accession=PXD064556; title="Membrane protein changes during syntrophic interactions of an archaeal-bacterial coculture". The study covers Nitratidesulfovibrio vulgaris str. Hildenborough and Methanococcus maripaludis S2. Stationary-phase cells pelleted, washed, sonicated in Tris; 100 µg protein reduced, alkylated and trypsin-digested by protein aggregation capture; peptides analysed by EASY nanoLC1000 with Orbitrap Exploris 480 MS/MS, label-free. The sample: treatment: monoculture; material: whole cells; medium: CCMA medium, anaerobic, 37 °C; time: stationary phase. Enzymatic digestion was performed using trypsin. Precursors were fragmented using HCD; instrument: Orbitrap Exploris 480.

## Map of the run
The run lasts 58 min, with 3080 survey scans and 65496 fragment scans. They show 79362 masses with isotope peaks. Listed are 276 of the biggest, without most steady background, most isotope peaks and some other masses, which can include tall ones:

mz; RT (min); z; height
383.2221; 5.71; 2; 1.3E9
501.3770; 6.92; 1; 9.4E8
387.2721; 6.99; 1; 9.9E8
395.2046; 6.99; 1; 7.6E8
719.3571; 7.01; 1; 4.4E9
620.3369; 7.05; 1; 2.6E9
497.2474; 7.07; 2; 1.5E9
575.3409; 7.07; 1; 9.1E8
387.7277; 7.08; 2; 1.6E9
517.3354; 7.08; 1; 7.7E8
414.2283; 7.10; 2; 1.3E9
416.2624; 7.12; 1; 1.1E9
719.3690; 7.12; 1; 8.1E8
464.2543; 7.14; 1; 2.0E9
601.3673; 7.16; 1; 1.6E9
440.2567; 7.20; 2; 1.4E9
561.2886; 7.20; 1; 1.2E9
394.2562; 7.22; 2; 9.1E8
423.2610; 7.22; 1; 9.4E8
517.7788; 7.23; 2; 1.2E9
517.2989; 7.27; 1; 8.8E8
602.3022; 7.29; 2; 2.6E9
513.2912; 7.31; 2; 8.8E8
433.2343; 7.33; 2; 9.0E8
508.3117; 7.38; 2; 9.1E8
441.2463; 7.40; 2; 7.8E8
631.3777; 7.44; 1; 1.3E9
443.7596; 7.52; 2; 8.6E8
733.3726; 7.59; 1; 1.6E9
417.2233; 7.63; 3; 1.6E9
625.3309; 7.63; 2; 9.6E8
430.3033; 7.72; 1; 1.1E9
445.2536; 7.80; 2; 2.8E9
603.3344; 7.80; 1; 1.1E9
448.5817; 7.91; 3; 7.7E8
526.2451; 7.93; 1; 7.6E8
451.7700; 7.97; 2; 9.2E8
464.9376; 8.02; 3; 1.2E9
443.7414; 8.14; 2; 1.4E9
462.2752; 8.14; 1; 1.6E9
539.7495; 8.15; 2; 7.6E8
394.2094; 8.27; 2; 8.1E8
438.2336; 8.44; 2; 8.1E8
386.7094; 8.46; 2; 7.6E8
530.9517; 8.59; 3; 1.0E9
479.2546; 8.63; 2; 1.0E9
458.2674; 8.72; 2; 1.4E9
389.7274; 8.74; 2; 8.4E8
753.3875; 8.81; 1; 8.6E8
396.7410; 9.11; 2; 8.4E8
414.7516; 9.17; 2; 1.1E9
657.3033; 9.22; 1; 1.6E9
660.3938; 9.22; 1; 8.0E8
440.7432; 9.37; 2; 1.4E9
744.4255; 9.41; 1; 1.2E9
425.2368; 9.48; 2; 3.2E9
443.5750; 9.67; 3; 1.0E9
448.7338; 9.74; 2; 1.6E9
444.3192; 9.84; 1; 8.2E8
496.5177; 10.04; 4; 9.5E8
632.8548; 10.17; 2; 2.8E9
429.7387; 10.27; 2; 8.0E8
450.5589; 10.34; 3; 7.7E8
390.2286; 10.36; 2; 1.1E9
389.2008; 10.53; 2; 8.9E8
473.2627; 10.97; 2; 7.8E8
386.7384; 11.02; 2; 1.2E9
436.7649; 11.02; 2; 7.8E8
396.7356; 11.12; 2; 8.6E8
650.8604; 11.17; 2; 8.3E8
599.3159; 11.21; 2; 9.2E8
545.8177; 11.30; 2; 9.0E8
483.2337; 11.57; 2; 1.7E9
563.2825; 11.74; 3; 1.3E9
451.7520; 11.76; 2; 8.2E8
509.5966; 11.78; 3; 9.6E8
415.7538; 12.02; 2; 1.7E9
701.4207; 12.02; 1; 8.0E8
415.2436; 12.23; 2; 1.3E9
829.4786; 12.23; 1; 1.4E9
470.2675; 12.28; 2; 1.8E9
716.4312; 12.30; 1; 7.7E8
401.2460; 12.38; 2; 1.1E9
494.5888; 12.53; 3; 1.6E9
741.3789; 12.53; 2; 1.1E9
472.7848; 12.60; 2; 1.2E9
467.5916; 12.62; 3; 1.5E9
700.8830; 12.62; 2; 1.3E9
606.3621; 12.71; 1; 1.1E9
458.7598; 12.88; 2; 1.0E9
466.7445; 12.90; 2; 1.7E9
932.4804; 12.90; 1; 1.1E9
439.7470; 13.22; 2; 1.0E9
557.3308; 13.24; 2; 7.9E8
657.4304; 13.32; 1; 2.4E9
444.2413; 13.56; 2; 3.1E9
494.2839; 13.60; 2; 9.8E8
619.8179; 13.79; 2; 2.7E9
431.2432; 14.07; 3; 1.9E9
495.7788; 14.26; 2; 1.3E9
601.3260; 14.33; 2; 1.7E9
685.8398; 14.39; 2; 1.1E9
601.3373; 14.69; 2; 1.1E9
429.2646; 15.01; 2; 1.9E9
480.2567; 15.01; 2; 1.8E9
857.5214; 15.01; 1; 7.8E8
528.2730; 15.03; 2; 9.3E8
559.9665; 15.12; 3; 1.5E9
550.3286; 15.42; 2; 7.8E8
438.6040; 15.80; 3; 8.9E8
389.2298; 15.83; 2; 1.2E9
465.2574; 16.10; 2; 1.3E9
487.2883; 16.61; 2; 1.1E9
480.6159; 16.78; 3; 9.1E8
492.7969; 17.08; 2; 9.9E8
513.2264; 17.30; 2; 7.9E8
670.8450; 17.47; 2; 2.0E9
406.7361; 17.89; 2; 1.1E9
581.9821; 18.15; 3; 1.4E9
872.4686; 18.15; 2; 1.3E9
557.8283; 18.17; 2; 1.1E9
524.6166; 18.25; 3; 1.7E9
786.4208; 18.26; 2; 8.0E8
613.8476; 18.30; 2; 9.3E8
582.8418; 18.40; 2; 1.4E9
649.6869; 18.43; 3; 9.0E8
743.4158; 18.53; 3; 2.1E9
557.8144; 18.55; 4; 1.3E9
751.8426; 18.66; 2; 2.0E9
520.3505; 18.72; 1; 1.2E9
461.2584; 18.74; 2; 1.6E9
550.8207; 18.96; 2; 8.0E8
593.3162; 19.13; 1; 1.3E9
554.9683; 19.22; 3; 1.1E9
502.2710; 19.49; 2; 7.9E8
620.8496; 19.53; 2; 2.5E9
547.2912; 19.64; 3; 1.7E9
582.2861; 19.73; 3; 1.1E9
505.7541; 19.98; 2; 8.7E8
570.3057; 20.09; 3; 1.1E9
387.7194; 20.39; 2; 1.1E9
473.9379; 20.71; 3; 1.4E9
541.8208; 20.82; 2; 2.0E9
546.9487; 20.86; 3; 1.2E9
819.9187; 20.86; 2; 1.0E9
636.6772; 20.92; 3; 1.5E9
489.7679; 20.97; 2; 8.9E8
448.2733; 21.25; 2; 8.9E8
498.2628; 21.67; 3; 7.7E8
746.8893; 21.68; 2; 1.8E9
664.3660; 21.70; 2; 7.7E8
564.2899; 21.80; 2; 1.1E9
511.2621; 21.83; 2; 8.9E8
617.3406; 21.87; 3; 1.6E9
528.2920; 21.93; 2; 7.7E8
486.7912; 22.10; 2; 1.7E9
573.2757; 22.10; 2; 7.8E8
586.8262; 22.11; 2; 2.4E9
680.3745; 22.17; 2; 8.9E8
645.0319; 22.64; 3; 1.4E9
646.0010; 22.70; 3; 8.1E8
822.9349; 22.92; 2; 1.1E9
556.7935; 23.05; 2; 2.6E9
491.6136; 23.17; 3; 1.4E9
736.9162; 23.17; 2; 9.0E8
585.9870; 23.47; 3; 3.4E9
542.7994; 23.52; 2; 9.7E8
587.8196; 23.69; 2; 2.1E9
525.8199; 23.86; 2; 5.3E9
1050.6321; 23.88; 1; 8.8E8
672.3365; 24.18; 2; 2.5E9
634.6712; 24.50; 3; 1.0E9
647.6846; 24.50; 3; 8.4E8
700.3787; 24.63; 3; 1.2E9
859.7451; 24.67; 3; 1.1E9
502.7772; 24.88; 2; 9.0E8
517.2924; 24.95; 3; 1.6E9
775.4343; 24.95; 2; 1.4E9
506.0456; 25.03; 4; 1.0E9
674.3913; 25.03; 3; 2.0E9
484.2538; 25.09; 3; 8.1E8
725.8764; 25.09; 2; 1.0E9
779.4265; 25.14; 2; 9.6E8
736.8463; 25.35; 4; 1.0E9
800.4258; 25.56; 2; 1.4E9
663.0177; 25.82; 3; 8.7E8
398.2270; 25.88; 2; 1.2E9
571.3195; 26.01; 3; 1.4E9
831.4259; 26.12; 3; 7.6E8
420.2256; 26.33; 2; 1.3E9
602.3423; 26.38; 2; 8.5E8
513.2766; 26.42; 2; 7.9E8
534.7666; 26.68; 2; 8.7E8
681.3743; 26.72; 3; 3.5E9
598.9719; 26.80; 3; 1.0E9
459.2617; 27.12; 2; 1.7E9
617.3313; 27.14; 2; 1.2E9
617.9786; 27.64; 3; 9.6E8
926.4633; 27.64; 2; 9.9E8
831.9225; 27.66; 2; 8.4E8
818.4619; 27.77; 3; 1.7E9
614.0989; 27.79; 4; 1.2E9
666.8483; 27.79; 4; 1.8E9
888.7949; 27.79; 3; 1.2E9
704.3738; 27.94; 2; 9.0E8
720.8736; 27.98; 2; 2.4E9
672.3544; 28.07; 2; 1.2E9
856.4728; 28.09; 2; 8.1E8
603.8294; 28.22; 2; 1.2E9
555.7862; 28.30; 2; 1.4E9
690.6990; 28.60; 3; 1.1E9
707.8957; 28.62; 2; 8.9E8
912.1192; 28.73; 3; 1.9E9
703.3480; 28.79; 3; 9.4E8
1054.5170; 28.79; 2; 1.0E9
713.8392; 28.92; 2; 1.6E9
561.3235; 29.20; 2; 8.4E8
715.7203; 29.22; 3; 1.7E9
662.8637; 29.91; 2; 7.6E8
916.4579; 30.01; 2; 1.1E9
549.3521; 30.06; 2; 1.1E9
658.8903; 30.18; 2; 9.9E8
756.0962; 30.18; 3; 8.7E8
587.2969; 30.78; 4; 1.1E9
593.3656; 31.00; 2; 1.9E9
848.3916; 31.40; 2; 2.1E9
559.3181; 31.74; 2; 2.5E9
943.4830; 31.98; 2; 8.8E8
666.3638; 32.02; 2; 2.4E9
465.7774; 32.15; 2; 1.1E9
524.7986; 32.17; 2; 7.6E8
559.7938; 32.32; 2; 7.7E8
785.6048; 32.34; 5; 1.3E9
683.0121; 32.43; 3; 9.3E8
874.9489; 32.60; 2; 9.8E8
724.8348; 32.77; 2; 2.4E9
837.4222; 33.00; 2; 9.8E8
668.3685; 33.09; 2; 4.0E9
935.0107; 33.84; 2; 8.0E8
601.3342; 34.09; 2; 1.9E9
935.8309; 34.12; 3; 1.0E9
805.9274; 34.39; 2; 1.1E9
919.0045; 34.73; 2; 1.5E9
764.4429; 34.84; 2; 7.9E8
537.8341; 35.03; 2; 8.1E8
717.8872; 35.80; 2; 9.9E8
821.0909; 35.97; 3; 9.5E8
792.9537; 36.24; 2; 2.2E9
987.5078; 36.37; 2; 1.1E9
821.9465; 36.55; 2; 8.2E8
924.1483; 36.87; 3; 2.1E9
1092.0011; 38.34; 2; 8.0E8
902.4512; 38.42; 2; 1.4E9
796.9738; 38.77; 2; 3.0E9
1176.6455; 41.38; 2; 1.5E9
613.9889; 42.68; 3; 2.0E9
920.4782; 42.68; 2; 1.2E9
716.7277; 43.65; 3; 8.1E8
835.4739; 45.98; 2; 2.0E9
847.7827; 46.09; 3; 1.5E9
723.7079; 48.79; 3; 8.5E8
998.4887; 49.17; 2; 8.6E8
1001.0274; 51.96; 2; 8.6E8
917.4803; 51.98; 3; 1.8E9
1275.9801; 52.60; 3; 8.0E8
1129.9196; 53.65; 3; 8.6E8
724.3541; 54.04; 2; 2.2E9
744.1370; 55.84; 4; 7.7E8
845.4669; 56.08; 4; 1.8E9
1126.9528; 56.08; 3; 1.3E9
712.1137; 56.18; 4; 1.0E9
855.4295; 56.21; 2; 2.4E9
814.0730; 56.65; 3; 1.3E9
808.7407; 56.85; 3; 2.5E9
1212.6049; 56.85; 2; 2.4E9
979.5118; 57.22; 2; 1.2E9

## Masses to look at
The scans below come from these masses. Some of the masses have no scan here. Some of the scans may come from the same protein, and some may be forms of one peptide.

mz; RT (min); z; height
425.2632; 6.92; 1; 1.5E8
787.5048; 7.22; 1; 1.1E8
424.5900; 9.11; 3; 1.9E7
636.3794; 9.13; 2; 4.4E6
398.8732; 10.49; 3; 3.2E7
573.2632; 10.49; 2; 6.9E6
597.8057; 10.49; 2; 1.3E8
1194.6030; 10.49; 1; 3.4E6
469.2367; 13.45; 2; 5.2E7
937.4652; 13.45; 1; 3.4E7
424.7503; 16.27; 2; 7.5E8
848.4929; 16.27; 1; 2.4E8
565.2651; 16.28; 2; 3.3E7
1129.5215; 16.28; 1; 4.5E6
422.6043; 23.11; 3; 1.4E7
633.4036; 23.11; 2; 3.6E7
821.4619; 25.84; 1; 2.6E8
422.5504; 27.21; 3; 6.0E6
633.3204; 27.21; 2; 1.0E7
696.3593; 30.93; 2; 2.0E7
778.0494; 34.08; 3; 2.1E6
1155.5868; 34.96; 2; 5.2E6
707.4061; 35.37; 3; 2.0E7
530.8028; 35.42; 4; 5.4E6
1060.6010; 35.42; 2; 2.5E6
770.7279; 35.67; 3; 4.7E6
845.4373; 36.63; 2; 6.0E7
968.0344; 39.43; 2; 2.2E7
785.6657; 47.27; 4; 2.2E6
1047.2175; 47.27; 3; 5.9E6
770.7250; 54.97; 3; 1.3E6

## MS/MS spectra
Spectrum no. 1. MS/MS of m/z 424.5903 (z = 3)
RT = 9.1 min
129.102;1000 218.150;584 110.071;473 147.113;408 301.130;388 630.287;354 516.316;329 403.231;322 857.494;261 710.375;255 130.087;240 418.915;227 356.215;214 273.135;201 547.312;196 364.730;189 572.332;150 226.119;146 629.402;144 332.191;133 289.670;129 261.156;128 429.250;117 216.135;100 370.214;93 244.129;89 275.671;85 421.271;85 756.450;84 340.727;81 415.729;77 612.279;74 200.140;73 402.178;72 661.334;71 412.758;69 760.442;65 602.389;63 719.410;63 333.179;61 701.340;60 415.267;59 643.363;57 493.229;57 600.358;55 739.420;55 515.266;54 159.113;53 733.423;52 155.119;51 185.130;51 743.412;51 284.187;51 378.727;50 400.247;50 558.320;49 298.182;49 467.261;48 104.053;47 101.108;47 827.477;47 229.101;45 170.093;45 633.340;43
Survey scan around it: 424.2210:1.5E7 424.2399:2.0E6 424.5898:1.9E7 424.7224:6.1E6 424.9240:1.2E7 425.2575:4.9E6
Best candidate: KASKPMIIAANK
Chance of being right: 99%
Protein: GTP1/OBG family:ATP/GTP-binding site motif A (P-loop):TGS domain (MMP1122, Q6LY69)
Marked peaks: 101.108 a_1; 104.053 Imm-M; 129.102 y_1-18; 130.087 y_1-17; 147.113 y_1; 200.140 b_2; 244.129 y_2-17; 261.156 y_2; 332.191 y_3; 370.214 b_7-17^2; 378.727 b_7^2; 403.231 y_4; 415.267 b_4; 418.915 precursor-17^3; 429.250 y_8^2; 516.316 y_5; 572.332 y_11^2; 629.402 y_6; 643.363 b_6; 739.420 b_7-17; 743.412 y_7-17; 756.450 b_7; 760.442 y_7; 857.494 y_8
Further peaks fit a co-eluting peptide: HYTIDAK/2 at m/z 424.22, with 218.150 y_2; 301.130 b_2; 333.179 y_3; 402.178 b_3; 515.266 b_4; 547.312 y_5; 630.287 b_5; 710.375 y_6

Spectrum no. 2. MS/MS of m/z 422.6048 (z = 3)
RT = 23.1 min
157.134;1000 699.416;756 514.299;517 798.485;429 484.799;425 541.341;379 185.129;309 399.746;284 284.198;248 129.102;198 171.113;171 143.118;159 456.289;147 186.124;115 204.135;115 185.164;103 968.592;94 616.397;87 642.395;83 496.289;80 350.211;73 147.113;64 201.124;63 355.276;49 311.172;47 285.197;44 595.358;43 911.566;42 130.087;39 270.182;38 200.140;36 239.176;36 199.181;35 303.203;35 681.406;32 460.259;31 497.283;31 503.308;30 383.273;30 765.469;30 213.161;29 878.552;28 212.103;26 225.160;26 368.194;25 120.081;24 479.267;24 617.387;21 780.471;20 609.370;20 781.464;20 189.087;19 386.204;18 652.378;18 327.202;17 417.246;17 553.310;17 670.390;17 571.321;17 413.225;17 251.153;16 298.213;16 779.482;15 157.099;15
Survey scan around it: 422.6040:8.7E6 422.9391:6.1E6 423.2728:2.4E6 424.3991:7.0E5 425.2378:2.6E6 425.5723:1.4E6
Best candidate: AILGLVGKPNVGK
Chance of being right: 99%
Protein: GTP1/OBG family:ATP/GTP-binding site motif A (P-loop):TGS domain (MMP1122, Q6LY69)
Marked peaks: 129.102 y_1-18; 130.087 y_1-17; 143.118 internal-LG-28; 147.113 y_1; 157.099 internal-VG; 157.134 a_2; 171.113 internal-LG; 185.129 b_2; 185.164 internal-LV-28; 186.124 y_2-18; 204.135 y_2; 212.103 internal-PN; 213.161 internal-LV; 270.182 internal-GLV; 284.198 internal-ILG; 298.213 b_3; 303.203 y_3; 311.172 internal-PNV; 327.202 internal-GLVG; 350.211 y_7^2; 368.194 internal-PNVG; 399.746 y_8^2; 417.246 y_4; 456.289 y_9^2; 484.799 y_10^2; 514.299 y_5; 541.341 y_11^2; 642.395 y_6; 699.416 y_7; 781.464 y_8-17; 798.485 y_8; 911.566 y_9; 968.592 y_10

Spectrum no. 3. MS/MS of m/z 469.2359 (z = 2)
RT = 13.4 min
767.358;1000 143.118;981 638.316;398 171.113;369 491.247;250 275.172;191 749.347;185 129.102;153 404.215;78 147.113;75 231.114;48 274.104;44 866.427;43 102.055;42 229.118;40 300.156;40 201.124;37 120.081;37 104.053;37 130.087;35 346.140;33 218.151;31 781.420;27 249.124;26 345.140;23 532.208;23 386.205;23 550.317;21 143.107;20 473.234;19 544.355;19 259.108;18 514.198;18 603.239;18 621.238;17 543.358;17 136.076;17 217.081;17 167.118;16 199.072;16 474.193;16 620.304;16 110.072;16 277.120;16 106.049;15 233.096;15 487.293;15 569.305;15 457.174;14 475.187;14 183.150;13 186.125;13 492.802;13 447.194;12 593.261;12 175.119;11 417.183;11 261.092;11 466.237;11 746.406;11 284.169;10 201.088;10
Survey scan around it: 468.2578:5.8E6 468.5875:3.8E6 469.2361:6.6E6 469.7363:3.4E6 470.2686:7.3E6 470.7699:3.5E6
Best candidate: AVEFSEGAK
Chance of being right: 99%
Protein: Large ribosomal subunit protein uL15 (rpl15, Q6LXD1)
Marked peaks: 102.055 Imm-E; 120.081 Imm-F; 129.102 y_1-18; 130.087 y_1-17; 143.118 a_2; 147.113 y_1; 171.113 b_2; 199.072 internal-SE-18; 201.124 y_2-17; 217.081 internal-SE; 218.151 y_2; 229.118 internal-VE; 249.124 internal-EF-28; 259.108 internal-EF-18; 274.104 internal-SEG; 275.172 y_3; 277.120 internal-EF; 300.156 b_3; 345.140 internal-SEGA; 386.205 y_4-18; 404.215 y_4; 473.234 y_5-18; 491.247 y_5; 620.304 y_6-18; 638.316 y_6; 749.347 y_7-18; 767.358 y_7; 866.427 y_8

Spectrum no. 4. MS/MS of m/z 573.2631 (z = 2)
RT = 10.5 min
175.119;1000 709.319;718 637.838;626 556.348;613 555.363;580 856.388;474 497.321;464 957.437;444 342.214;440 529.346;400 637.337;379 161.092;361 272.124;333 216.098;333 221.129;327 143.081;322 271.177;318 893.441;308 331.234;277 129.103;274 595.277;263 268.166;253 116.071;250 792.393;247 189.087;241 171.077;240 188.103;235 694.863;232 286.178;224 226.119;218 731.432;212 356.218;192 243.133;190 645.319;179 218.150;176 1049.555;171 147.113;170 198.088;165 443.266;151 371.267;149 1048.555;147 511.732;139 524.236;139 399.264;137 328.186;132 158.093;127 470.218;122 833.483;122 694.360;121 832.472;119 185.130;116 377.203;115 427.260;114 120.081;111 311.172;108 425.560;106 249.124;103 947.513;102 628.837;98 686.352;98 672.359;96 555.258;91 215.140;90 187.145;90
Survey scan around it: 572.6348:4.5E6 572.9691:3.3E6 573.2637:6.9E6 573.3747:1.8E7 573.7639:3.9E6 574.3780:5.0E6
Best candidate: STTFNSMTEK
Chance of being right: 60%
Lower-ranked matches: STTFNAM[Oxidation]TEK (30%)
Marked peaks (top candidate): 120.081 Imm-F; 129.103 y_1-18; 147.113 y_1; 161.092 a_2; 171.077 b_2-18; 189.087 b_2; 272.124 b_3-18; 377.203 y_3; 470.218 y_8-18^2; 595.277 y_5; 709.319 y_6; 856.388 y_7; 957.437 y_8

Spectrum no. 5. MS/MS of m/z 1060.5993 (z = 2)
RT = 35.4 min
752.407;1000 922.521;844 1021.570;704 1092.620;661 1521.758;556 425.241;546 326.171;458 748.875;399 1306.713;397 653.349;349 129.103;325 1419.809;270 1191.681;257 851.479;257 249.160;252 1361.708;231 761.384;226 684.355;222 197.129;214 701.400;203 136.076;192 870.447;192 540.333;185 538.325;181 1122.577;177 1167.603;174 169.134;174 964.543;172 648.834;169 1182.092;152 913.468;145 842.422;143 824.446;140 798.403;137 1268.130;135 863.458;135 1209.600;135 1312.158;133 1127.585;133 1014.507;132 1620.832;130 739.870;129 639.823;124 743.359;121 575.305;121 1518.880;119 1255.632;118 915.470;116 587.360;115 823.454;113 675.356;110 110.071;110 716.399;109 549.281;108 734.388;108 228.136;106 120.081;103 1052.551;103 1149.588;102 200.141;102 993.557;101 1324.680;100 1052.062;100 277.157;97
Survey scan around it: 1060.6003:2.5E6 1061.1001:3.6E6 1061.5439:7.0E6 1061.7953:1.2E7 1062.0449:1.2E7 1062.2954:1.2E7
Best candidate: YIPVEVIDVAGLVPDAHKGK
Chance of being right: 99%
Protein: GTP1/OBG family:ATP/GTP-binding site motif A (P-loop):TGS domain (MMP1122, Q6LY69)
Marked peaks: 110.071 Imm-H; 129.103 y_1-18; 136.076 Imm-Y; 169.134 internal-PV-28; 197.129 internal-PV; 228.136 internal-VAG; 249.160 a_2; 277.157 b_2; 326.171 internal-PVE; 425.241 internal-PVEV; 538.325 internal-PVEVI; 540.333 y_5; 549.281 internal-PDAHK; 653.349 internal-PVEVID; 701.400 b_6; 734.388 y_7-18; 752.407 y_7; 824.446 y_16^2; 851.479 y_8; 922.521 y_18^2; 964.543 y_9; 1021.570 y_10; 1052.062 precursor-17^2; 1092.620 y_11; 1191.681 y_12; 1306.713 y_13; 1419.809 y_14; 1518.880 y_15

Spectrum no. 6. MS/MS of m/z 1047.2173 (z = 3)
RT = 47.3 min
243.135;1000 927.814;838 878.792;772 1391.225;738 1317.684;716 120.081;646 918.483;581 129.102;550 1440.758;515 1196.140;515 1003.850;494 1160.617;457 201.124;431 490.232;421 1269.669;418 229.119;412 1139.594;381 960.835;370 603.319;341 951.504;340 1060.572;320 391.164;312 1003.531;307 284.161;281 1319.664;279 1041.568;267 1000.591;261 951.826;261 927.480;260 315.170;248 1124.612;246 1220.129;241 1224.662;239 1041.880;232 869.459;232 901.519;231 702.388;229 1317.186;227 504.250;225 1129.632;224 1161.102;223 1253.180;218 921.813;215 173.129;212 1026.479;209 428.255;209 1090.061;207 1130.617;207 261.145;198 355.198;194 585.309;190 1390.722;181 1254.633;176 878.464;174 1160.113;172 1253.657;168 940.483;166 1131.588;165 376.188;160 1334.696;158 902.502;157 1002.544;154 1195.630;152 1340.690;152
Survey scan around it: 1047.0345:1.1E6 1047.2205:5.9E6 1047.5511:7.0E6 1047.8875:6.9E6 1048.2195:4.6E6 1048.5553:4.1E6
Best candidate: ISTAMVVKAVEFSEGAKEKIEAAGGEFVEL
Chance of being right: 90%
Protein: Large ribosomal subunit protein uL15 (rpl15, Q6LXD1)
Marked peaks: 120.081 Imm-F; 173.129 a_2; 201.124 b_2; 243.135 y_2-18; 261.145 y_2; 284.161 b_3-18; 355.198 b_4-18; 376.188 internal-VEF; 391.164 internal-STAM; 428.255 internal-KAVE; 504.250 b_5; 585.309 b_6-18; 603.319 b_6; 702.388 b_7; 901.519 b_9; 1000.591 b_10; 1003.531 b_19^2; 1124.612 b_21^2; 1129.632 b_11; 1160.113 b_22^2; 1160.617 b_22^2 isotope; 1195.630 b_23^2; 1317.186 b_26^2; 1390.722 b_27^2

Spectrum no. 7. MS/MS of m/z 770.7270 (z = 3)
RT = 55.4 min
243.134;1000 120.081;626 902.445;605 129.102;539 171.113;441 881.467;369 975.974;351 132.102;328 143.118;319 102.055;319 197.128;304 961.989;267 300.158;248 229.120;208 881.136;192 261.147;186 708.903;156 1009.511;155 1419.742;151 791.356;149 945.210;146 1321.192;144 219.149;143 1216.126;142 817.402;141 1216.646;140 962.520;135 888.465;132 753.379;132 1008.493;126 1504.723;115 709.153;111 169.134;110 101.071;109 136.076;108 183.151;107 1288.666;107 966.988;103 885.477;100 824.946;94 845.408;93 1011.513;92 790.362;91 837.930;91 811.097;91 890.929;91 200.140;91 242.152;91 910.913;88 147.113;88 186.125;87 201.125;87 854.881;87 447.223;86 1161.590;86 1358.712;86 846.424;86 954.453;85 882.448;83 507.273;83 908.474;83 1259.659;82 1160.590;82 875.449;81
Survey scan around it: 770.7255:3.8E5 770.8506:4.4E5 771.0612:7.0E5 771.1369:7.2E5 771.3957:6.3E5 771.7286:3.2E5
Against scan 6, this peptide measures about 829.47 Da lighter. Recurring here: that scan's y_2. Shifted by that mass, divided by the ion's charge: that scan's b_11 to 300.158 (b_3 here), b_26^2 to 902.445 (b_18^2 here), b_27^2 to 975.974 (b_19^2 here).
Best candidate: AVEFSEGAKEKIEAAGGEFVEL
Chance of being right: 90%
Protein: Large ribosomal subunit protein uL15 (rpl15, Q6LXD1)
Marked peaks: 102.055 Imm-E; 120.081 Imm-F; 132.102 y_1; 143.118 a_2; 171.113 b_2; 200.140 internal-AK; 201.125 internal-VE-28; 229.120 internal-VE; 243.134 y_2-18; 261.147 y_2; 300.158 b_3; 447.223 b_4; 507.273 y_4; 791.356 b_8; 837.930 b_17^2; 902.445 b_18^2; 966.988 b_19-18^2; 975.974 b_19^2

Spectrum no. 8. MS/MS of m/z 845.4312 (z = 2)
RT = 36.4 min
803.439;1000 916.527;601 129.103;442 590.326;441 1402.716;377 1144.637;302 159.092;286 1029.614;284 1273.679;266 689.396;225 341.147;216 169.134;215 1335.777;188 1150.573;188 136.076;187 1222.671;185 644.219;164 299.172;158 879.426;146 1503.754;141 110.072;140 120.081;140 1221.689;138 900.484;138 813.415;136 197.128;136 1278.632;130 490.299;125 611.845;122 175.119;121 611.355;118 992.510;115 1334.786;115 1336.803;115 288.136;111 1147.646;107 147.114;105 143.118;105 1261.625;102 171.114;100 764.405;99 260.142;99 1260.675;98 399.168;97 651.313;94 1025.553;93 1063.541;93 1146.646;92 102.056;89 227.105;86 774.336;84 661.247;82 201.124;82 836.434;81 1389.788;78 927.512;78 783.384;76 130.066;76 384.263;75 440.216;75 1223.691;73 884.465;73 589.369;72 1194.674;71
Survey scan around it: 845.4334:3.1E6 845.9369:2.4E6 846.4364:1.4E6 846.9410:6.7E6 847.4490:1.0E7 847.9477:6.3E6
Best candidate: WTEEDLINVSTNLR
Chance of being right: 99%
Protein: GTP1/OBG family:ATP/GTP-binding site motif A (P-loop):TGS domain (MMP1122, Q6LY69)
Marked peaks: 102.056 Imm-E; 159.092 Imm-W; 175.119 y_1; 260.142 a_2; 288.136 b_2; 399.168 b_3-18; 590.326 y_5; 661.247 b_5; 689.396 y_6; 774.336 b_6; 803.439 y_7; 836.434 precursor-18^2; 916.527 y_8; 1029.614 y_9; 1144.637 y_10; 1273.679 y_11; 1402.716 y_12; 1503.754 y_13
Further peaks fit a co-eluting peptide: PVAALIREEIEIPENVNVEINGSTVVVKSGAK/4 at m/z 844.47, with 147.114 y_1; 197.128 b_2; 490.299 y_5; 589.369 y_6; 1146.646 y_12; 1221.689 b_11

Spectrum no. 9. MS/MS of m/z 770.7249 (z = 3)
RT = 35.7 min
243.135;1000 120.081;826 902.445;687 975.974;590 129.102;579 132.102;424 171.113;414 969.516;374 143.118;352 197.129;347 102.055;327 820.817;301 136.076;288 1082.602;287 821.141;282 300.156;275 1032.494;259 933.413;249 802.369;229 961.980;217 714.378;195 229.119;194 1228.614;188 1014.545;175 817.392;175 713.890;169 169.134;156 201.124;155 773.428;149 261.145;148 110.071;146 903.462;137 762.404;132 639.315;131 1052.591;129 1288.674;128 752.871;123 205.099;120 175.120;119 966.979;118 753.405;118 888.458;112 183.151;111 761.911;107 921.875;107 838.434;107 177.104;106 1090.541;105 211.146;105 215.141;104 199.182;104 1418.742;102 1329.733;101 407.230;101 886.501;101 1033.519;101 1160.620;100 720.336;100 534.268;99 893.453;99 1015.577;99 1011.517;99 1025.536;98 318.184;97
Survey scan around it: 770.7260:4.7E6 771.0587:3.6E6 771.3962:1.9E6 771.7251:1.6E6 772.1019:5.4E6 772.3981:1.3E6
Same precursor as scan 7, but 20 min earlier. Recurring here: that scan's b_2, b_3, b_18^2, b_19^2, y_1 and y_2.
Best candidate: AVEFSEGAKEKIEAAGGEFVEL
Chance of being right: 90%
Protein: Large ribosomal subunit protein uL15 (rpl15, Q6LXD1)
Marked peaks: 102.055 Imm-E; 120.081 Imm-F; 132.102 y_1; 143.118 a_2; 171.113 b_2; 243.135 y_2-18; 261.145 y_2; 300.156 b_3; 902.445 b_18^2; 966.979 b_19-18^2; 975.974 b_19^2
Further peaks fit a co-eluting peptide: RLIQQNTDLPVVMYSFTER/3 at m/z 770.73, with 175.120 y_1; 639.315 y_5; 933.413 y_7; 969.516 b_8; 1082.602 b_9

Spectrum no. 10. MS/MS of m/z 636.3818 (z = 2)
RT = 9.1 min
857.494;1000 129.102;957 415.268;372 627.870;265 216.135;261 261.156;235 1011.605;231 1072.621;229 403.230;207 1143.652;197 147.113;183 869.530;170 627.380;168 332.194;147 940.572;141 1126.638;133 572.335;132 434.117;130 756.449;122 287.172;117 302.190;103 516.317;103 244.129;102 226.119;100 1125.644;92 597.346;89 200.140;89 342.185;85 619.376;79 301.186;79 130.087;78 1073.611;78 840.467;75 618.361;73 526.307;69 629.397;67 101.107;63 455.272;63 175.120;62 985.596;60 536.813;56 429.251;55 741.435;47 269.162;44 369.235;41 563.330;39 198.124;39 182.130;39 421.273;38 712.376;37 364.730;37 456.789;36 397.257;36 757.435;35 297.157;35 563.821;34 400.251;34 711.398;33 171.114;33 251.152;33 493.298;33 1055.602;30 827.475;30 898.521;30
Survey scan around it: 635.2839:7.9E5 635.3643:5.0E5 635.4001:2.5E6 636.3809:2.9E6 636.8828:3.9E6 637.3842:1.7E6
The same neutral mass as scan 1, at another charge and at about the same time. Recurring here: scan 1's y_2, y_3, y_4, y_5, y_6, y_8, y_8^2 and y_11^2.
Best candidate: KASKPMIIAANK
Chance of being right: 99%
Protein: GTP1/OBG family:ATP/GTP-binding site motif A (P-loop):TGS domain (MMP1122, Q6LY69)
Marked peaks: 101.107 a_1; 129.102 y_1-18; 130.087 y_1-17; 147.113 y_1; 182.130 b_2-18; 198.124 internal-SK-18; 200.140 b_2; 216.135 internal-SK; 244.129 y_2-17; 261.156 y_2; 269.162 b_3-18; 287.172 b_3; 332.194 y_3; 342.185 internal-PMI; 397.257 b_4-18; 403.230 y_4; 415.268 b_4; 429.251 y_8^2; 455.272 internal-PMII; 493.298 y_9^2; 516.317 y_5; 526.307 internal-PMIIA; 536.813 y_10^2; 563.330 b_11^2; 563.821 y_11-17^2; 572.335 y_11^2; 597.346 internal-PMIIAA; 627.380 precursor-18^2; 627.870 precursor-17^2; 629.397 y_6; 756.449 b_7; 840.467 y_8-17; 857.494 y_8; 869.530 b_8; 940.572 b_9; 985.596 y_9; 1011.605 b_10; 1055.602 y_10-17; 1072.621 y_10; 1125.644 b_11; 1126.638 y_11-17; 1143.652 y_11

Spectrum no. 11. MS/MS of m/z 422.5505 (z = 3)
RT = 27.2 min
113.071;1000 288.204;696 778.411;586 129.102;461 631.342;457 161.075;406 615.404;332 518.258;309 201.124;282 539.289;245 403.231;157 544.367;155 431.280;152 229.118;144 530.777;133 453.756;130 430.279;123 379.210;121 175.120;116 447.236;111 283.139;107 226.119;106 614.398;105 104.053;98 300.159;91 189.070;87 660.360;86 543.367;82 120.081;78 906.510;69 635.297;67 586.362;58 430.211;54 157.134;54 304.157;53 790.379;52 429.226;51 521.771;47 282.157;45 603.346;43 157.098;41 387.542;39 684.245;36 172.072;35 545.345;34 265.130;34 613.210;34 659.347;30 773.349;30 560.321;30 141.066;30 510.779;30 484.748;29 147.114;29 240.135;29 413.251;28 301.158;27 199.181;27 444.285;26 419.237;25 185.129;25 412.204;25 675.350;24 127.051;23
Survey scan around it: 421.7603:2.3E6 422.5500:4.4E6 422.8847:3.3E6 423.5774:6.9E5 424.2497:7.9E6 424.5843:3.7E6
Best candidate: GMGNKFLDDLR
Chance of being right: 99%
Protein: GTP1/OBG family:ATP/GTP-binding site motif A (P-loop):TGS domain (MMP1122, Q6LY69)
Marked peaks: 104.053 Imm-M; 120.081 Imm-F; 161.075 a_2; 172.072 internal-GN; 175.120 y_1; 189.070 b_2; 201.124 internal-LD-28; 229.118 internal-LD; 288.204 y_2; 403.231 y_3; 447.236 internal-GNKF; 453.756 y_7^2; 510.779 y_8^2; 518.258 y_4; 530.777 y_9-17^2; 539.289 y_9^2; 631.342 y_5; 635.297 b_6; 778.411 y_6; 906.510 y_7

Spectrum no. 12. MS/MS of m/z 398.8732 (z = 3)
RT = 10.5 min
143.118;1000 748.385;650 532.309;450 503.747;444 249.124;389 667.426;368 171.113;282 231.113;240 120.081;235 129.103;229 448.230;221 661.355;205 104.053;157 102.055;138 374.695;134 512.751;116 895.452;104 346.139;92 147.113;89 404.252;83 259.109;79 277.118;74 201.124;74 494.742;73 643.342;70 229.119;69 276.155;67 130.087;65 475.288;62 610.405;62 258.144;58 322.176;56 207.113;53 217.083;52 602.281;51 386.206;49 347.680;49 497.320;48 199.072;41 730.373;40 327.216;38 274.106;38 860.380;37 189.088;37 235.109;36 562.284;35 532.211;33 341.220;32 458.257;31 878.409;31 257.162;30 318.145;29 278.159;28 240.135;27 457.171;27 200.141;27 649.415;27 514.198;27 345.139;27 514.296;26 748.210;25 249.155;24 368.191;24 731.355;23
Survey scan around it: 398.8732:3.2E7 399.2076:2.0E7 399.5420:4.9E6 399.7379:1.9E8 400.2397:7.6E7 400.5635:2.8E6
Relative to scan 3, this peptide measures about 257.14 Da heavier. The peaks in common include scan 3's b_2 and y_1. Moved by the same mass: that scan's y_2 to 475.288 (y_4 here), y_3 to 532.309 (y_5 here), y_4 to 661.355 (y_6 here), y_5 to 748.385 (y_7 here), y_6 to 895.452 (y_8 here).
Best candidate: AVEFSEGAKEK
Chance of being right: 99%
Protein: Large ribosomal subunit protein uL15 (rpl15, Q6LXD1)
Marked peaks: 102.055 Imm-E; 120.081 Imm-F; 129.103 y_1-18; 130.087 y_1-17; 143.118 a_2; 147.113 y_1; 171.113 b_2; 189.088 internal-SE-28; 199.072 internal-SE-18; 200.141 internal-AK; 201.124 internal-VE-28; 207.113 internal-FS-28; 217.083 internal-SE; 229.119 internal-VE; 235.109 internal-FS; 249.124 internal-EF-28; 257.162 internal-GAK; 258.144 y_2-18; 259.109 internal-EF-18; 274.106 internal-SEG; 276.155 y_2; 277.118 internal-EF; 322.176 y_6-18^2; 345.139 internal-SEGA; 374.695 y_7^2; 386.206 internal-EGAK; 404.252 y_3; 448.230 y_8^2; 458.257 y_4-17; 475.288 y_4; 503.747 y_9-18^2; 512.751 y_9^2; 514.296 y_5-18; 532.309 y_5; 562.284 y_10^2; 643.342 y_6-18; 661.355 y_6; 730.373 y_7-18; 731.355 y_7-17; 748.385 y_7; 895.452 y_8
Further peaks fit a co-eluting peptide: MGIRPPK/2 at m/z 399.74, with 341.220 y_3; 497.320 y_4; 610.405 y_5; 667.426 y_6

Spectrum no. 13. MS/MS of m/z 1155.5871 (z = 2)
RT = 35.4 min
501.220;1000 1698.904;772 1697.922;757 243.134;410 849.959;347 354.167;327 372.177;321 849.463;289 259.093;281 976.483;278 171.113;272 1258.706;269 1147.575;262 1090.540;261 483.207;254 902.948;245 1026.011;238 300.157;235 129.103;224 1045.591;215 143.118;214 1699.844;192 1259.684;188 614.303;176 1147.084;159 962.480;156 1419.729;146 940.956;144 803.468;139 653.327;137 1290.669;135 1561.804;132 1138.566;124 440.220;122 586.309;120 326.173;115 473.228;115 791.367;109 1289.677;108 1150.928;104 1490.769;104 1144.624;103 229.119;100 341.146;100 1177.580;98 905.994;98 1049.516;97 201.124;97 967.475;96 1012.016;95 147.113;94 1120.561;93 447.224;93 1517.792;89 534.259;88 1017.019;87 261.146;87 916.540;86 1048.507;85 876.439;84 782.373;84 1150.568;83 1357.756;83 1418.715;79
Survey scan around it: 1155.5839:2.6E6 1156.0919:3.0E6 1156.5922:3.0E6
Same neutral mass as scan 7, at another charge, but 20 min earlier. Recurring here: scan 7's b_2, b_3, b_4, b_8 and y_2.
Best candidate: AVEFSEGAKEKIEAAGGEFVEL
Chance of being right: 90%
Protein: Large ribosomal subunit protein uL15 (rpl15, Q6LXD1)
Marked peaks: 143.118 a_2; 171.113 b_2; 243.134 y_2-18; 261.146 y_2; 300.157 b_3; 447.224 b_4; 534.259 b_5; 791.367 b_8; 967.475 b_19-17^2; 1048.507 b_10; 1049.516 b_10 isotope; 1147.084 precursor-17^2; 1289.677 b_12; 1290.669 b_12 isotope; 1418.715 b_13
Further peaks fit a co-eluting peptide: EEIEIPENVNVEINGSTVVVK/2 at m/z 1156.11, with 147.113 y_1; 259.093 b_2; 372.177 b_3; 501.220 b_4; 614.303 b_5; 803.468 y_8; 1045.591 y_10; 1258.706 y_12; 1697.922 y_16

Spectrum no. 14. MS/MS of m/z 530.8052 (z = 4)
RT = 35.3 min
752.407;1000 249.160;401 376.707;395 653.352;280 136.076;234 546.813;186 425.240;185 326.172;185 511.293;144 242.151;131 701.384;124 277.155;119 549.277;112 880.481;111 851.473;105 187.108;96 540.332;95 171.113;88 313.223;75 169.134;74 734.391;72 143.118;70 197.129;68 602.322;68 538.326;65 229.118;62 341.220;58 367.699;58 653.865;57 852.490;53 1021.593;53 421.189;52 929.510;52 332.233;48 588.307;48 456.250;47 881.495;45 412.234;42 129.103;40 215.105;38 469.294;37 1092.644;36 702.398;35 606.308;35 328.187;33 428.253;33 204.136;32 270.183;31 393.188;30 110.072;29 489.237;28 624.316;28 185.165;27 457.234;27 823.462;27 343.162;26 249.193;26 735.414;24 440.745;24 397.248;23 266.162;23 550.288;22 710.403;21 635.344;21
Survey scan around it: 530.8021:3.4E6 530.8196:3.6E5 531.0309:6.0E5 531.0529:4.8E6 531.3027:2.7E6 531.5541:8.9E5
Same neutral mass as scan 5, at another charge and at about the same time. Recurring here: scan 5's b_2, b_6, y_5, y_7, y_8 and y_10.
Best candidate: YIPVEVIDVAGLVPDAHKGK
Chance of being right: 90%
Protein: GTP1/OBG family:ATP/GTP-binding site motif A (P-loop):TGS domain (MMP1122, Q6LY69)
Marked peaks: 110.072 Imm-H; 129.103 y_1-18; 136.076 Imm-Y; 143.118 internal-VA-28; 169.134 internal-PV-28; 171.113 internal-VA; 187.108 y_2-17; 197.129 internal-PV; 204.136 y_2; 215.105 internal-DV; 229.118 internal-VE; 242.151 internal-AGL; 249.160 a_2; 266.162 internal-HK; 270.183 internal-GLV; 277.155 b_2; 326.172 internal-PVE; 328.187 internal-VEV; 332.233 y_3; 341.220 internal-VAGL; 343.162 internal-DVAG; 367.699 y_7-18^2; 376.707 y_7^2; 425.240 internal-PVEV; 457.234 internal-EVID; 469.294 y_4; 511.293 y_10^2; 538.326 internal-PVEVI; 540.332 y_5; 546.813 y_11^2; 549.277 internal-PDAHK; 602.322 b_5; 653.352 internal-PVEVID; 653.865 y_13^2; 701.384 b_6; 710.403 y_14^2; 734.391 y_7-18; 752.407 y_7; 851.473 y_8; 929.510 b_8; 1021.593 y_10

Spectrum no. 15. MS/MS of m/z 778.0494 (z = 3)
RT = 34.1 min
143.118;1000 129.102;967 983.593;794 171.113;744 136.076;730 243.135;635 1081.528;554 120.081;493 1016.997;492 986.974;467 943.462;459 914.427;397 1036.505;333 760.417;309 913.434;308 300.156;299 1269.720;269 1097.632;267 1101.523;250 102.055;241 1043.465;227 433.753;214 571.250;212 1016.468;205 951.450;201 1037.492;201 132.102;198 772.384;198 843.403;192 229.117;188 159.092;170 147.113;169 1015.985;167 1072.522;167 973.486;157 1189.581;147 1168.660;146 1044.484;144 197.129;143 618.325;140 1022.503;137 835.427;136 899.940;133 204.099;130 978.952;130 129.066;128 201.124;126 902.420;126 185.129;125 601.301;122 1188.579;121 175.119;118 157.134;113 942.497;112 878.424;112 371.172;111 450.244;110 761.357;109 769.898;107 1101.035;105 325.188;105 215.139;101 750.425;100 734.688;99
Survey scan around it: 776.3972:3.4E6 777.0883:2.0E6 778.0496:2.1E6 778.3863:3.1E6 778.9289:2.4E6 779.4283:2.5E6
Relative to scan 7, the neutral mass is about 21.97 Da heavier. Recurring here: that scan's b_2, b_3 and y_1. Shifted by that mass, divided by the ion's charge: scan 7's b_18^2 to 913.434, b_19^2 to 986.974.
Best candidate: AVEFSEGAKEKIEAAGGEFVEL + a sodium ion in place of a proton (+21.982 Da) (site open)
Chance of being right: 90%
Protein: Large ribosomal subunit protein uL15 (rpl15, Q6LXD1)
Marked peaks: 102.055 Imm-E; 120.081 Imm-F; 129.066 internal-GA; 132.102 y_1; 143.118 a_2; 171.113 b_2; 201.124 internal-VE-28; 229.117 internal-VE; 243.135 y_2-18; 300.156 b_3; 772.384 precursor-17^3; 835.427 y_16^2; 899.940 y_17^2; 902.420 b_9-17; 913.434 b_18^2; 914.427 y_9; 943.462 y_18^2; 986.974 b_19^2; 1016.997 y_19^2; 1036.505 b_20^2; 1043.465 y_10; 1072.522 y_20-18^2; 1081.528 y_20^2; 1101.035 b_21^2

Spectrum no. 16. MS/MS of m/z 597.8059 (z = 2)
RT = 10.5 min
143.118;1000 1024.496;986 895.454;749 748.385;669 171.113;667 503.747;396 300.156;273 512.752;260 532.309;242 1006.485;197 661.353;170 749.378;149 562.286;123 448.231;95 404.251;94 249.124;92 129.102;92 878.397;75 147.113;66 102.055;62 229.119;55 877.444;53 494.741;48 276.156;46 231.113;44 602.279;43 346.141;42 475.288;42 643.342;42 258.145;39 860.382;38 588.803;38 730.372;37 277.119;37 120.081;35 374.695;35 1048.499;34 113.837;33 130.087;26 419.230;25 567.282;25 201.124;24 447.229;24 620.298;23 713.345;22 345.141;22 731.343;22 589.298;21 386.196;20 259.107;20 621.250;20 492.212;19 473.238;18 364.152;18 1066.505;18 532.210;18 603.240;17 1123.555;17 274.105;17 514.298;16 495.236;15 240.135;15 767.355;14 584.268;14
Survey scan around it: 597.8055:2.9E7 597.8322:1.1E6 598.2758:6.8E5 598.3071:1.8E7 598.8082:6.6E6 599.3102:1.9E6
Same neutral mass as scan 12, in a different charge state and at about the same time. Recurring here: that scan's y_5, y_6, y_7, y_7^2, y_8, y_8^2, y_9^2 and y_10^2.
Best candidate: AVEFSEGAKEK
Chance of being right: 99%
Protein: Large ribosomal subunit protein uL15 (rpl15, Q6LXD1)
Marked peaks: 102.055 Imm-E; 120.081 Imm-F; 129.102 y_1-18; 130.087 y_1-17; 143.118 a_2; 147.113 y_1; 171.113 b_2; 201.124 internal-VE-28; 229.119 internal-VE; 249.124 internal-EF-28; 258.145 y_2-18; 259.107 internal-EF-18; 274.105 internal-SEG; 276.156 y_2; 277.119 internal-EF; 300.156 b_3; 345.141 internal-SEGA; 346.141 internal-EFS-18; 364.152 internal-EFS; 374.695 y_7^2; 404.251 y_3; 419.230 a_4; 447.229 b_4; 448.231 y_8^2; 475.288 y_4; 503.747 y_9-18^2; 512.752 y_9^2; 514.298 y_5-18; 532.309 y_5; 562.286 y_10^2; 588.803 precursor-18^2; 643.342 y_6-18; 661.353 y_6; 730.372 y_7-18; 748.385 y_7; 877.444 y_8-18; 895.454 y_8; 1006.485 y_9-18; 1024.496 y_9; 1048.499 b_10; 1123.555 y_10

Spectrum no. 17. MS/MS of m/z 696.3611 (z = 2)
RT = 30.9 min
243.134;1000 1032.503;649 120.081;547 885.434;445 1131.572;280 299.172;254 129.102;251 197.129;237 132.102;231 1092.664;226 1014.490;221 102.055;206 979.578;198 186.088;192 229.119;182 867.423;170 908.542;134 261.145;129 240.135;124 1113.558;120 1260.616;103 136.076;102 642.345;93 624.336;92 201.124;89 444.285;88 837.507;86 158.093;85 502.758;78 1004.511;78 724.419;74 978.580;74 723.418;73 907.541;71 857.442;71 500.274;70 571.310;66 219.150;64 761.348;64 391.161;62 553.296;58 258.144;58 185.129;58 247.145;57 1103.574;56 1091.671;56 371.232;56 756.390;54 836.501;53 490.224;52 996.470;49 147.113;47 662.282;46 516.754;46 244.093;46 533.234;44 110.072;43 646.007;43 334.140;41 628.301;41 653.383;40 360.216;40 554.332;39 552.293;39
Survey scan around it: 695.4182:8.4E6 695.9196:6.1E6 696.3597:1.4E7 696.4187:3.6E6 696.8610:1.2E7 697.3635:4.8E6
Against scan 9, this peptide measures about 918.45 Da lighter. The peaks in common include scan 9's y_1 and y_2. Shifted by that mass, divided by the ion's charge: scan 9's b_19^2 to 516.754 (b_10^2 here).
Best candidate: EKIEAAGGEFVEL
Chance of being right: 99%
Protein: Large ribosomal subunit protein uL15 (rpl15, Q6LXD1)
Marked peaks: 102.055 a_1; 120.081 Imm-F; 132.102 y_1; 201.124 internal-VE-28; 219.150 internal-FV-28; 229.119 internal-VE; 240.135 b_2-18; 243.134 y_2-18; 244.093 internal-GGE; 247.145 internal-FV; 258.144 b_2; 261.145 y_2; 334.140 internal-GEF; 360.216 y_3; 371.232 b_3; 391.161 internal-GGEF; 500.274 b_4; 516.754 b_10^2; 553.296 b_5-18; 571.310 b_5; 624.336 b_6-18; 642.345 b_6; 756.390 b_8; 857.442 a_9; 867.423 b_9-18; 885.434 b_9; 1004.511 a_10; 1014.490 b_10-18; 1032.503 b_10; 1103.574 a_11; 1113.558 b_11-18; 1131.572 b_11; 1260.616 b_12
Further peaks fit a co-eluting peptide: NAILAALAAHPSLK/2 at m/z 695.42, with 147.113 y_1; 186.088 b_2; 299.172 b_3; 444.285 y_4; 554.332 b_6; 723.418 y_7; 836.501 y_8; 907.541 y_9; 978.580 y_10

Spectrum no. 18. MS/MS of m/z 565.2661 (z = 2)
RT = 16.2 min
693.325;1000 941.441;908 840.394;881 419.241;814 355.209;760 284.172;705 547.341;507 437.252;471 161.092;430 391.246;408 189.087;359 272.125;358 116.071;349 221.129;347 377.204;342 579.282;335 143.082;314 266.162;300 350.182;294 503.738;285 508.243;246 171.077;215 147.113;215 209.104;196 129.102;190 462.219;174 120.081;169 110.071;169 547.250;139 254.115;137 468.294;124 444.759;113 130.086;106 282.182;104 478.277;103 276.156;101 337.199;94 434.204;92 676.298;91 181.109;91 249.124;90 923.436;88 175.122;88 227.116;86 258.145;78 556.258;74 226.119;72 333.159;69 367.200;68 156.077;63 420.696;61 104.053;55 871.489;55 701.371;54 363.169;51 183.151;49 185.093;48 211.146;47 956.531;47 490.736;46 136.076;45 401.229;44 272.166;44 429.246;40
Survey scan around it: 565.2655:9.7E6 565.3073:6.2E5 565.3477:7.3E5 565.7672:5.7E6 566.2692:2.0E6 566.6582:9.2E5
Best candidate: STTFNAMTEK
Chance of being right: 99%
Protein: GTP1/OBG family:ATP/GTP-binding site motif A (P-loop):TGS domain (MMP1122, Q6LY69)
Marked peaks: 104.053 Imm-M; 120.081 Imm-F; 129.102 y_1-18; 130.086 y_1-17; 147.113 y_1; 161.092 a_2; 171.077 b_2-18; 189.087 b_2; 221.129 internal-TF-28; 249.124 internal-TF; 258.145 y_2-18; 272.125 b_3-18; 276.156 y_2; 333.159 internal-FNA; 363.169 internal-TFN; 377.204 y_3; 420.696 y_7^2; 434.204 internal-TFNA; 462.219 y_8-18^2; 508.243 y_4; 556.258 precursor-18^2; 579.282 y_5; 676.298 y_6-17; 693.325 y_6; 840.394 y_7; 923.436 y_8-18; 941.441 y_8

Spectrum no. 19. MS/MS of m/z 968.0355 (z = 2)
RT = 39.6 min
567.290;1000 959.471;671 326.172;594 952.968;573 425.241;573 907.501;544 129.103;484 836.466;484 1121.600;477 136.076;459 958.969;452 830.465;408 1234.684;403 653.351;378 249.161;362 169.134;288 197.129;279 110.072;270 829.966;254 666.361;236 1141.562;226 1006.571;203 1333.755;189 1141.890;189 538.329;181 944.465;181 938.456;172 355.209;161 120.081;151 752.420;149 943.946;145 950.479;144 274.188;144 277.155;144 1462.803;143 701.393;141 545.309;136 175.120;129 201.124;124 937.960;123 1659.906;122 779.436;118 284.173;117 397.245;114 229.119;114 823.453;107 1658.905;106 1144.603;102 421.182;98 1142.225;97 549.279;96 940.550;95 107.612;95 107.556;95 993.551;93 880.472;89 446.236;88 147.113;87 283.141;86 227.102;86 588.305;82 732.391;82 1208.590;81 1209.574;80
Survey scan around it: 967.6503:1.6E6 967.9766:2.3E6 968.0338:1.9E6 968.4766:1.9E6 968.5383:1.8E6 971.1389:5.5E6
Against scan 5, the neutral mass is about 185.13 Da lighter. Shared peaks include that scan's b_2 and b_6. Moved by the same mass: scan 5's y_5 to 355.209 (y_3 here), y_7 to 567.290 (y_5 here), y_8 to 666.361 (y_6 here), y_11 to 907.501 (y_9 here), y_12 to 1006.571 (y_10 here).
Best candidate: YIPVEVIDVAGLVPDAHK
Chance of being right: 99%
Protein: GTP1/OBG family:ATP/GTP-binding site motif A (P-loop):TGS domain (MMP1122, Q6LY69)
Marked peaks: 110.072 Imm-H; 129.103 y_1-18; 136.076 Imm-Y; 147.113 y_1; 169.134 internal-PV-28; 197.129 internal-PV; 201.124 internal-VE-28; 229.119 internal-VE; 249.161 a_2; 277.155 b_2; 284.173 y_2; 326.172 internal-PVE; 355.209 y_3; 421.182 internal-PDAH; 425.241 internal-PVEV; 538.329 internal-PVEVI; 549.279 y_5-18; 567.290 y_5; 653.351 internal-PVEVID; 666.361 y_6; 701.393 b_6; 779.436 y_7; 829.966 y_16^2; 830.465 y_16^2 isotope; 836.466 y_8; 907.501 y_9; 1006.571 y_10; 1121.600 y_11; 1234.684 y_12; 1333.755 y_13; 1462.803 y_14; 1658.905 y_16; 1659.906 y_16 isotope

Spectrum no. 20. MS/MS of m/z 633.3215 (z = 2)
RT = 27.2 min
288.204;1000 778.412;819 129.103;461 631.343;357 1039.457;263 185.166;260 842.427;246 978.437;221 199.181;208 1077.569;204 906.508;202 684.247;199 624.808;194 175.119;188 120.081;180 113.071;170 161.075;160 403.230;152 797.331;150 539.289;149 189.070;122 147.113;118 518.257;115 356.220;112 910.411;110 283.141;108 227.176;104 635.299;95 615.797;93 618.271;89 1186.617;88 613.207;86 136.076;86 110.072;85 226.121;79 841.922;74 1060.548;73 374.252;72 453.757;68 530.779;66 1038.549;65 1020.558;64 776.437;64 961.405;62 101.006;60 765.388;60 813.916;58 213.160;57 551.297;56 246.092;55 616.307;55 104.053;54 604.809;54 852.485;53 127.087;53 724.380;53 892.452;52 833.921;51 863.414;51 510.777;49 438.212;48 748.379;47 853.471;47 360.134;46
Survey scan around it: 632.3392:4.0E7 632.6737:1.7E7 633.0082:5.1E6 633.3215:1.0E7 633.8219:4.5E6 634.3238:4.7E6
The same neutral mass as scan 11, in a different charge state and at about the same time. The peaks in common include that scan's y_3, y_4, y_5, y_6, y_7, y_7^2, y_8^2 and y_9^2.
Best candidate: GMGNKFLDDLR
Chance of being right: 99%
Protein: GTP1/OBG family:ATP/GTP-binding site motif A (P-loop):TGS domain (MMP1122, Q6LY69)
Marked peaks: 104.053 Imm-M; 120.081 Imm-F; 161.075 a_2; 175.119 y_1; 189.070 b_2; 246.092 b_3; 288.204 y_2; 360.134 b_4; 403.230 y_3; 453.757 y_7^2; 510.777 y_8^2; 518.257 y_4; 530.779 y_9-17^2; 539.289 y_9^2; 604.809 y_10^2; 618.271 b_6-17; 624.808 precursor-17^2; 631.343 y_5; 635.299 b_6; 748.379 b_7; 778.412 y_6; 863.414 b_8; 906.508 y_7; 961.405 b_9-17; 978.437 b_9; 1020.558 y_8; 1060.548 y_9-17; 1077.569 y_9

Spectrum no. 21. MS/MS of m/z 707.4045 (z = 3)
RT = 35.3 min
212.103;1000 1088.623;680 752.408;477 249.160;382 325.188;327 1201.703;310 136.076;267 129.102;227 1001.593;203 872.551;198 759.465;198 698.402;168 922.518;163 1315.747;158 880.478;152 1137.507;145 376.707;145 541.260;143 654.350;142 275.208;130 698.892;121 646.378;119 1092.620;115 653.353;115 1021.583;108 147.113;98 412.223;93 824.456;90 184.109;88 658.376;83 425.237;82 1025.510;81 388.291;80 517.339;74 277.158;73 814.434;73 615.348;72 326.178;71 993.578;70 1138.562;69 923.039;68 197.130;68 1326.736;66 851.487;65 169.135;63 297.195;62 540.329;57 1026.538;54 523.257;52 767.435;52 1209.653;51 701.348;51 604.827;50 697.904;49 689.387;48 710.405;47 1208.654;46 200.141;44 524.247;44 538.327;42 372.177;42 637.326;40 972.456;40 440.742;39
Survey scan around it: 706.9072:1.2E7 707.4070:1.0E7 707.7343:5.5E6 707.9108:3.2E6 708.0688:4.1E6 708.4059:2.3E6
Same neutral mass as scan 14, at another charge and at about the same time. Shared peaks include that scan's b_2, y_5, y_7, y_7^2, y_8, y_10 and y_14^2.
Best candidate: YIPVEVIDVAGLVPDAHKGK
Chance of being right: 90%
Protein: GTP1/OBG family:ATP/GTP-binding site motif A (P-loop):TGS domain (MMP1122, Q6LY69)
Marked peaks: 129.102 y_1-18; 136.076 Imm-Y; 147.113 y_1; 249.160 a_2; 277.158 b_2; 376.707 y_7^2; 538.327 internal-PVEVI; 540.329 y_5; 615.348 y_18^3; 653.353 internal-PVEVID; 710.405 y_14^2; 752.408 y_7; 824.456 y_16^2; 851.487 y_8; 922.518 y_18^2; 1021.583 y_10; 1092.620 y_11
Further peaks fit a co-eluting peptide: PNISEIIEEIKK/2 at m/z 706.91, with 212.103 b_2; 275.208 y_2; 325.188 b_3; 388.291 y_3; 412.223 b_4; 517.339 y_4; 541.260 b_5; 646.378 y_5; 654.350 b_6; 759.465 y_6; 767.435 b_7; 872.551 y_7; 1001.593 y_8; 1088.623 y_9; 1201.703 y_10; 1315.747 y_11

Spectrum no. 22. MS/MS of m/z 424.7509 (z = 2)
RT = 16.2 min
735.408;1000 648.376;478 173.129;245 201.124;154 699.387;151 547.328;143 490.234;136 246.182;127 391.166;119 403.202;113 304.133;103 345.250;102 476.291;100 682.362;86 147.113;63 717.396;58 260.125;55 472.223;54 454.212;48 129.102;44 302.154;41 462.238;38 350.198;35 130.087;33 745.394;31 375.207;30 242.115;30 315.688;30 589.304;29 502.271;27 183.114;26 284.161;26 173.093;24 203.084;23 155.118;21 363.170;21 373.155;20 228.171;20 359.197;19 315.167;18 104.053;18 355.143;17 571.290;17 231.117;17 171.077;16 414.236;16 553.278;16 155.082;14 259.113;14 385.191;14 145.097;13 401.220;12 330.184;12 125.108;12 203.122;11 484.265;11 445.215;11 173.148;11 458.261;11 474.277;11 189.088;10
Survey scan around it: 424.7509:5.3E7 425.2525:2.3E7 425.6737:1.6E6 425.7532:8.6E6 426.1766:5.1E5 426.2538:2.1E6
Best candidate: ISTAMVVK
Chance of being right: 99%
Protein: Large ribosomal subunit protein uL15 (rpl15, Q6LXD1)
Marked peaks: 104.053 Imm-M; 129.102 y_1-18; 130.087 y_1-17; 145.097 internal-TA-28; 147.113 y_1; 155.082 internal-TA-18; 171.077 internal-ST-18; 173.093 internal-TA; 173.129 a_2; 183.114 b_2-18; 189.088 internal-ST; 201.124 b_2; 203.084 internal-AM; 203.122 internal-MV-28; 228.171 y_2-18; 231.117 internal-MV; 242.115 internal-STA-18; 246.182 y_2; 260.125 internal-STA; 284.161 b_3-18; 302.154 internal-AMV; 304.133 internal-TAM; 315.688 y_6-18^2; 330.184 internal-MVV; 345.250 y_3; 391.166 internal-STAM; 401.220 internal-AMVV; 403.202 internal-TAMV; 476.291 y_4; 547.328 y_5; 648.376 y_6; 717.396 y_7-18; 735.408 y_7

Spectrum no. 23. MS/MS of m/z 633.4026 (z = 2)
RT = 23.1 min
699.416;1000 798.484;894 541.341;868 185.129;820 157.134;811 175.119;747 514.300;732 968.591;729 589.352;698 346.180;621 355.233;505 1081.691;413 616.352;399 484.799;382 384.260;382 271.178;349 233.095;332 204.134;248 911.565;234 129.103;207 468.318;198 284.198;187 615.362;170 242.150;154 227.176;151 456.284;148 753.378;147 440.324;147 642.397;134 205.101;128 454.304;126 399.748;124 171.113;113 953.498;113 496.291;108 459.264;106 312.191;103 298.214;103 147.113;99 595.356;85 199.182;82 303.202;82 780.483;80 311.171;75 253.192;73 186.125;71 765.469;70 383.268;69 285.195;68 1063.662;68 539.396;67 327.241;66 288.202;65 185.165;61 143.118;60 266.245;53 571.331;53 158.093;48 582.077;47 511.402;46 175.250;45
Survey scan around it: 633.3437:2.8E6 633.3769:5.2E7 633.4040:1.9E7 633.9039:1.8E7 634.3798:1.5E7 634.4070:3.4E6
The same neutral mass as scan 2, in a different charge state and at about the same time. Recurring here: scan 2's y_7, y_8, y_8^2, y_9, y_9^2, y_10, y_10^2 and y_11^2.
Best candidate: AILGLVGKPNVGK
Chance of being right: 99%
Protein: GTP1/OBG family:ATP/GTP-binding site motif A (P-loop):TGS domain (MMP1122, Q6LY69)
Marked peaks: 129.103 y_1-18; 143.118 internal-LG-28; 147.113 y_1; 157.134 a_2; 171.113 internal-LG; 185.129 b_2; 186.125 y_2-18; 199.182 internal-IL-28; 204.134 y_2; 227.176 internal-IL; 284.198 internal-ILG; 285.195 y_3-18; 298.214 b_3; 303.202 y_3; 311.171 internal-PNV; 327.241 a_4; 355.233 b_4; 383.268 internal-LGLV; 399.748 y_8^2; 440.324 a_5; 456.284 y_9^2; 468.318 b_5; 484.799 y_10^2; 514.300 y_5; 541.341 y_11^2; 642.397 y_6; 699.416 y_7; 798.484 y_8; 911.565 y_9; 968.591 y_10

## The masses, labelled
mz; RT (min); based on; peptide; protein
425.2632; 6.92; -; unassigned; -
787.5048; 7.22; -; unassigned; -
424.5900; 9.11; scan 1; KASKPMIIAANK; GTP1/OBG family:ATP/GTP-binding site motif A (P-loop):TGS domain (Q6LY69)
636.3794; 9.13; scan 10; KASKPMIIAANK; GTP1/OBG family:ATP/GTP-binding site motif A (P-loop):TGS domain (Q6LY69)
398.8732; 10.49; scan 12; AVEFSEGAKEK; rpl15
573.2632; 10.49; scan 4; STTFNSMTEK (uncertain); -
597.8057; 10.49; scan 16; AVEFSEGAKEK; rpl15
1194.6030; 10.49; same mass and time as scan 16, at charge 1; AVEFSEGAKEK; rpl15
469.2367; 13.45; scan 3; AVEFSEGAK; rpl15
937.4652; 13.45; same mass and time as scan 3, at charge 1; AVEFSEGAK; rpl15
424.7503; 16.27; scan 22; ISTAMVVK; rpl15
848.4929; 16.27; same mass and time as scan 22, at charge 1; ISTAMVVK; rpl15
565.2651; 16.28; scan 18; STTFNAMTEK; GTP1/OBG family:ATP/GTP-binding site motif A (P-loop):TGS domain (Q6LY69)
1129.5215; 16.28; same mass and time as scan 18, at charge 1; STTFNAMTEK; GTP1/OBG family:ATP/GTP-binding site motif A (P-loop):TGS domain (Q6LY69)
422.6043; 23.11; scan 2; AILGLVGKPNVGK; GTP1/OBG family:ATP/GTP-binding site motif A (P-loop):TGS domain (Q6LY69)
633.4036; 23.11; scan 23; AILGLVGKPNVGK; GTP1/OBG family:ATP/GTP-binding site motif A (P-loop):TGS domain (Q6LY69)
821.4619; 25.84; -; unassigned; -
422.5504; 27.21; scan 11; GMGNKFLDDLR; GTP1/OBG family:ATP/GTP-binding site motif A (P-loop):TGS domain (Q6LY69)
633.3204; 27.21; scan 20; GMGNKFLDDLR; GTP1/OBG family:ATP/GTP-binding site motif A (P-loop):TGS domain (Q6LY69)
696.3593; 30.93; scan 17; EKIEAAGGEFVEL; rpl15
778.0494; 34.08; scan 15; AVEFSEGAKEKIEAAGGEFVEL + a sodium ion in place of a proton (+21.982 Da) (site open); rpl15
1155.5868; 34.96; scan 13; AVEFSEGAKEKIEAAGGEFVEL; rpl15
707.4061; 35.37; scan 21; YIPVEVIDVAGLVPDAHKGK; GTP1/OBG family:ATP/GTP-binding site motif A (P-loop):TGS domain (Q6LY69)
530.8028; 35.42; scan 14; YIPVEVIDVAGLVPDAHKGK; GTP1/OBG family:ATP/GTP-binding site motif A (P-loop):TGS domain (Q6LY69)
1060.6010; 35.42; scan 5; YIPVEVIDVAGLVPDAHKGK; GTP1/OBG family:ATP/GTP-binding site motif A (P-loop):TGS domain (Q6LY69)
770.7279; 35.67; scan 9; AVEFSEGAKEKIEAAGGEFVEL; rpl15
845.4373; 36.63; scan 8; WTEEDLINVSTNLR; GTP1/OBG family:ATP/GTP-binding site motif A (P-loop):TGS domain (Q6LY69)
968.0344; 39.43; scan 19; YIPVEVIDVAGLVPDAHK; GTP1/OBG family:ATP/GTP-binding site motif A (P-loop):TGS domain (Q6LY69)
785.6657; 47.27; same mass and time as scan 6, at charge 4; ISTAMVVKAVEFSEGAKEKIEAAGGEFVEL; rpl15
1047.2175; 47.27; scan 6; ISTAMVVKAVEFSEGAKEKIEAAGGEFVEL; rpl15
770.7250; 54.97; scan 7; AVEFSEGAKEKIEAAGGEFVEL; rpl15

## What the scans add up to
- Scans 1, 2, 5, 8, 10, 11, 14, 18, 19, 20, 21 and 23: 7 peptides of GTP1/OBG family:ATP/GTP-binding site motif A (P-loop):TGS domain (MMP1122, Q6LY69). These scans cover residues 2-24, 71-101 and 196-221 of its 392 residues.
- Scans 3, 6, 7, 9, 12, 13, 15, 16, 17 and 22: 6 peptides of Large ribosomal subunit protein uL15 (rpl15, Q6LXD1). These scans cover residues 114-143 of its 143 residues.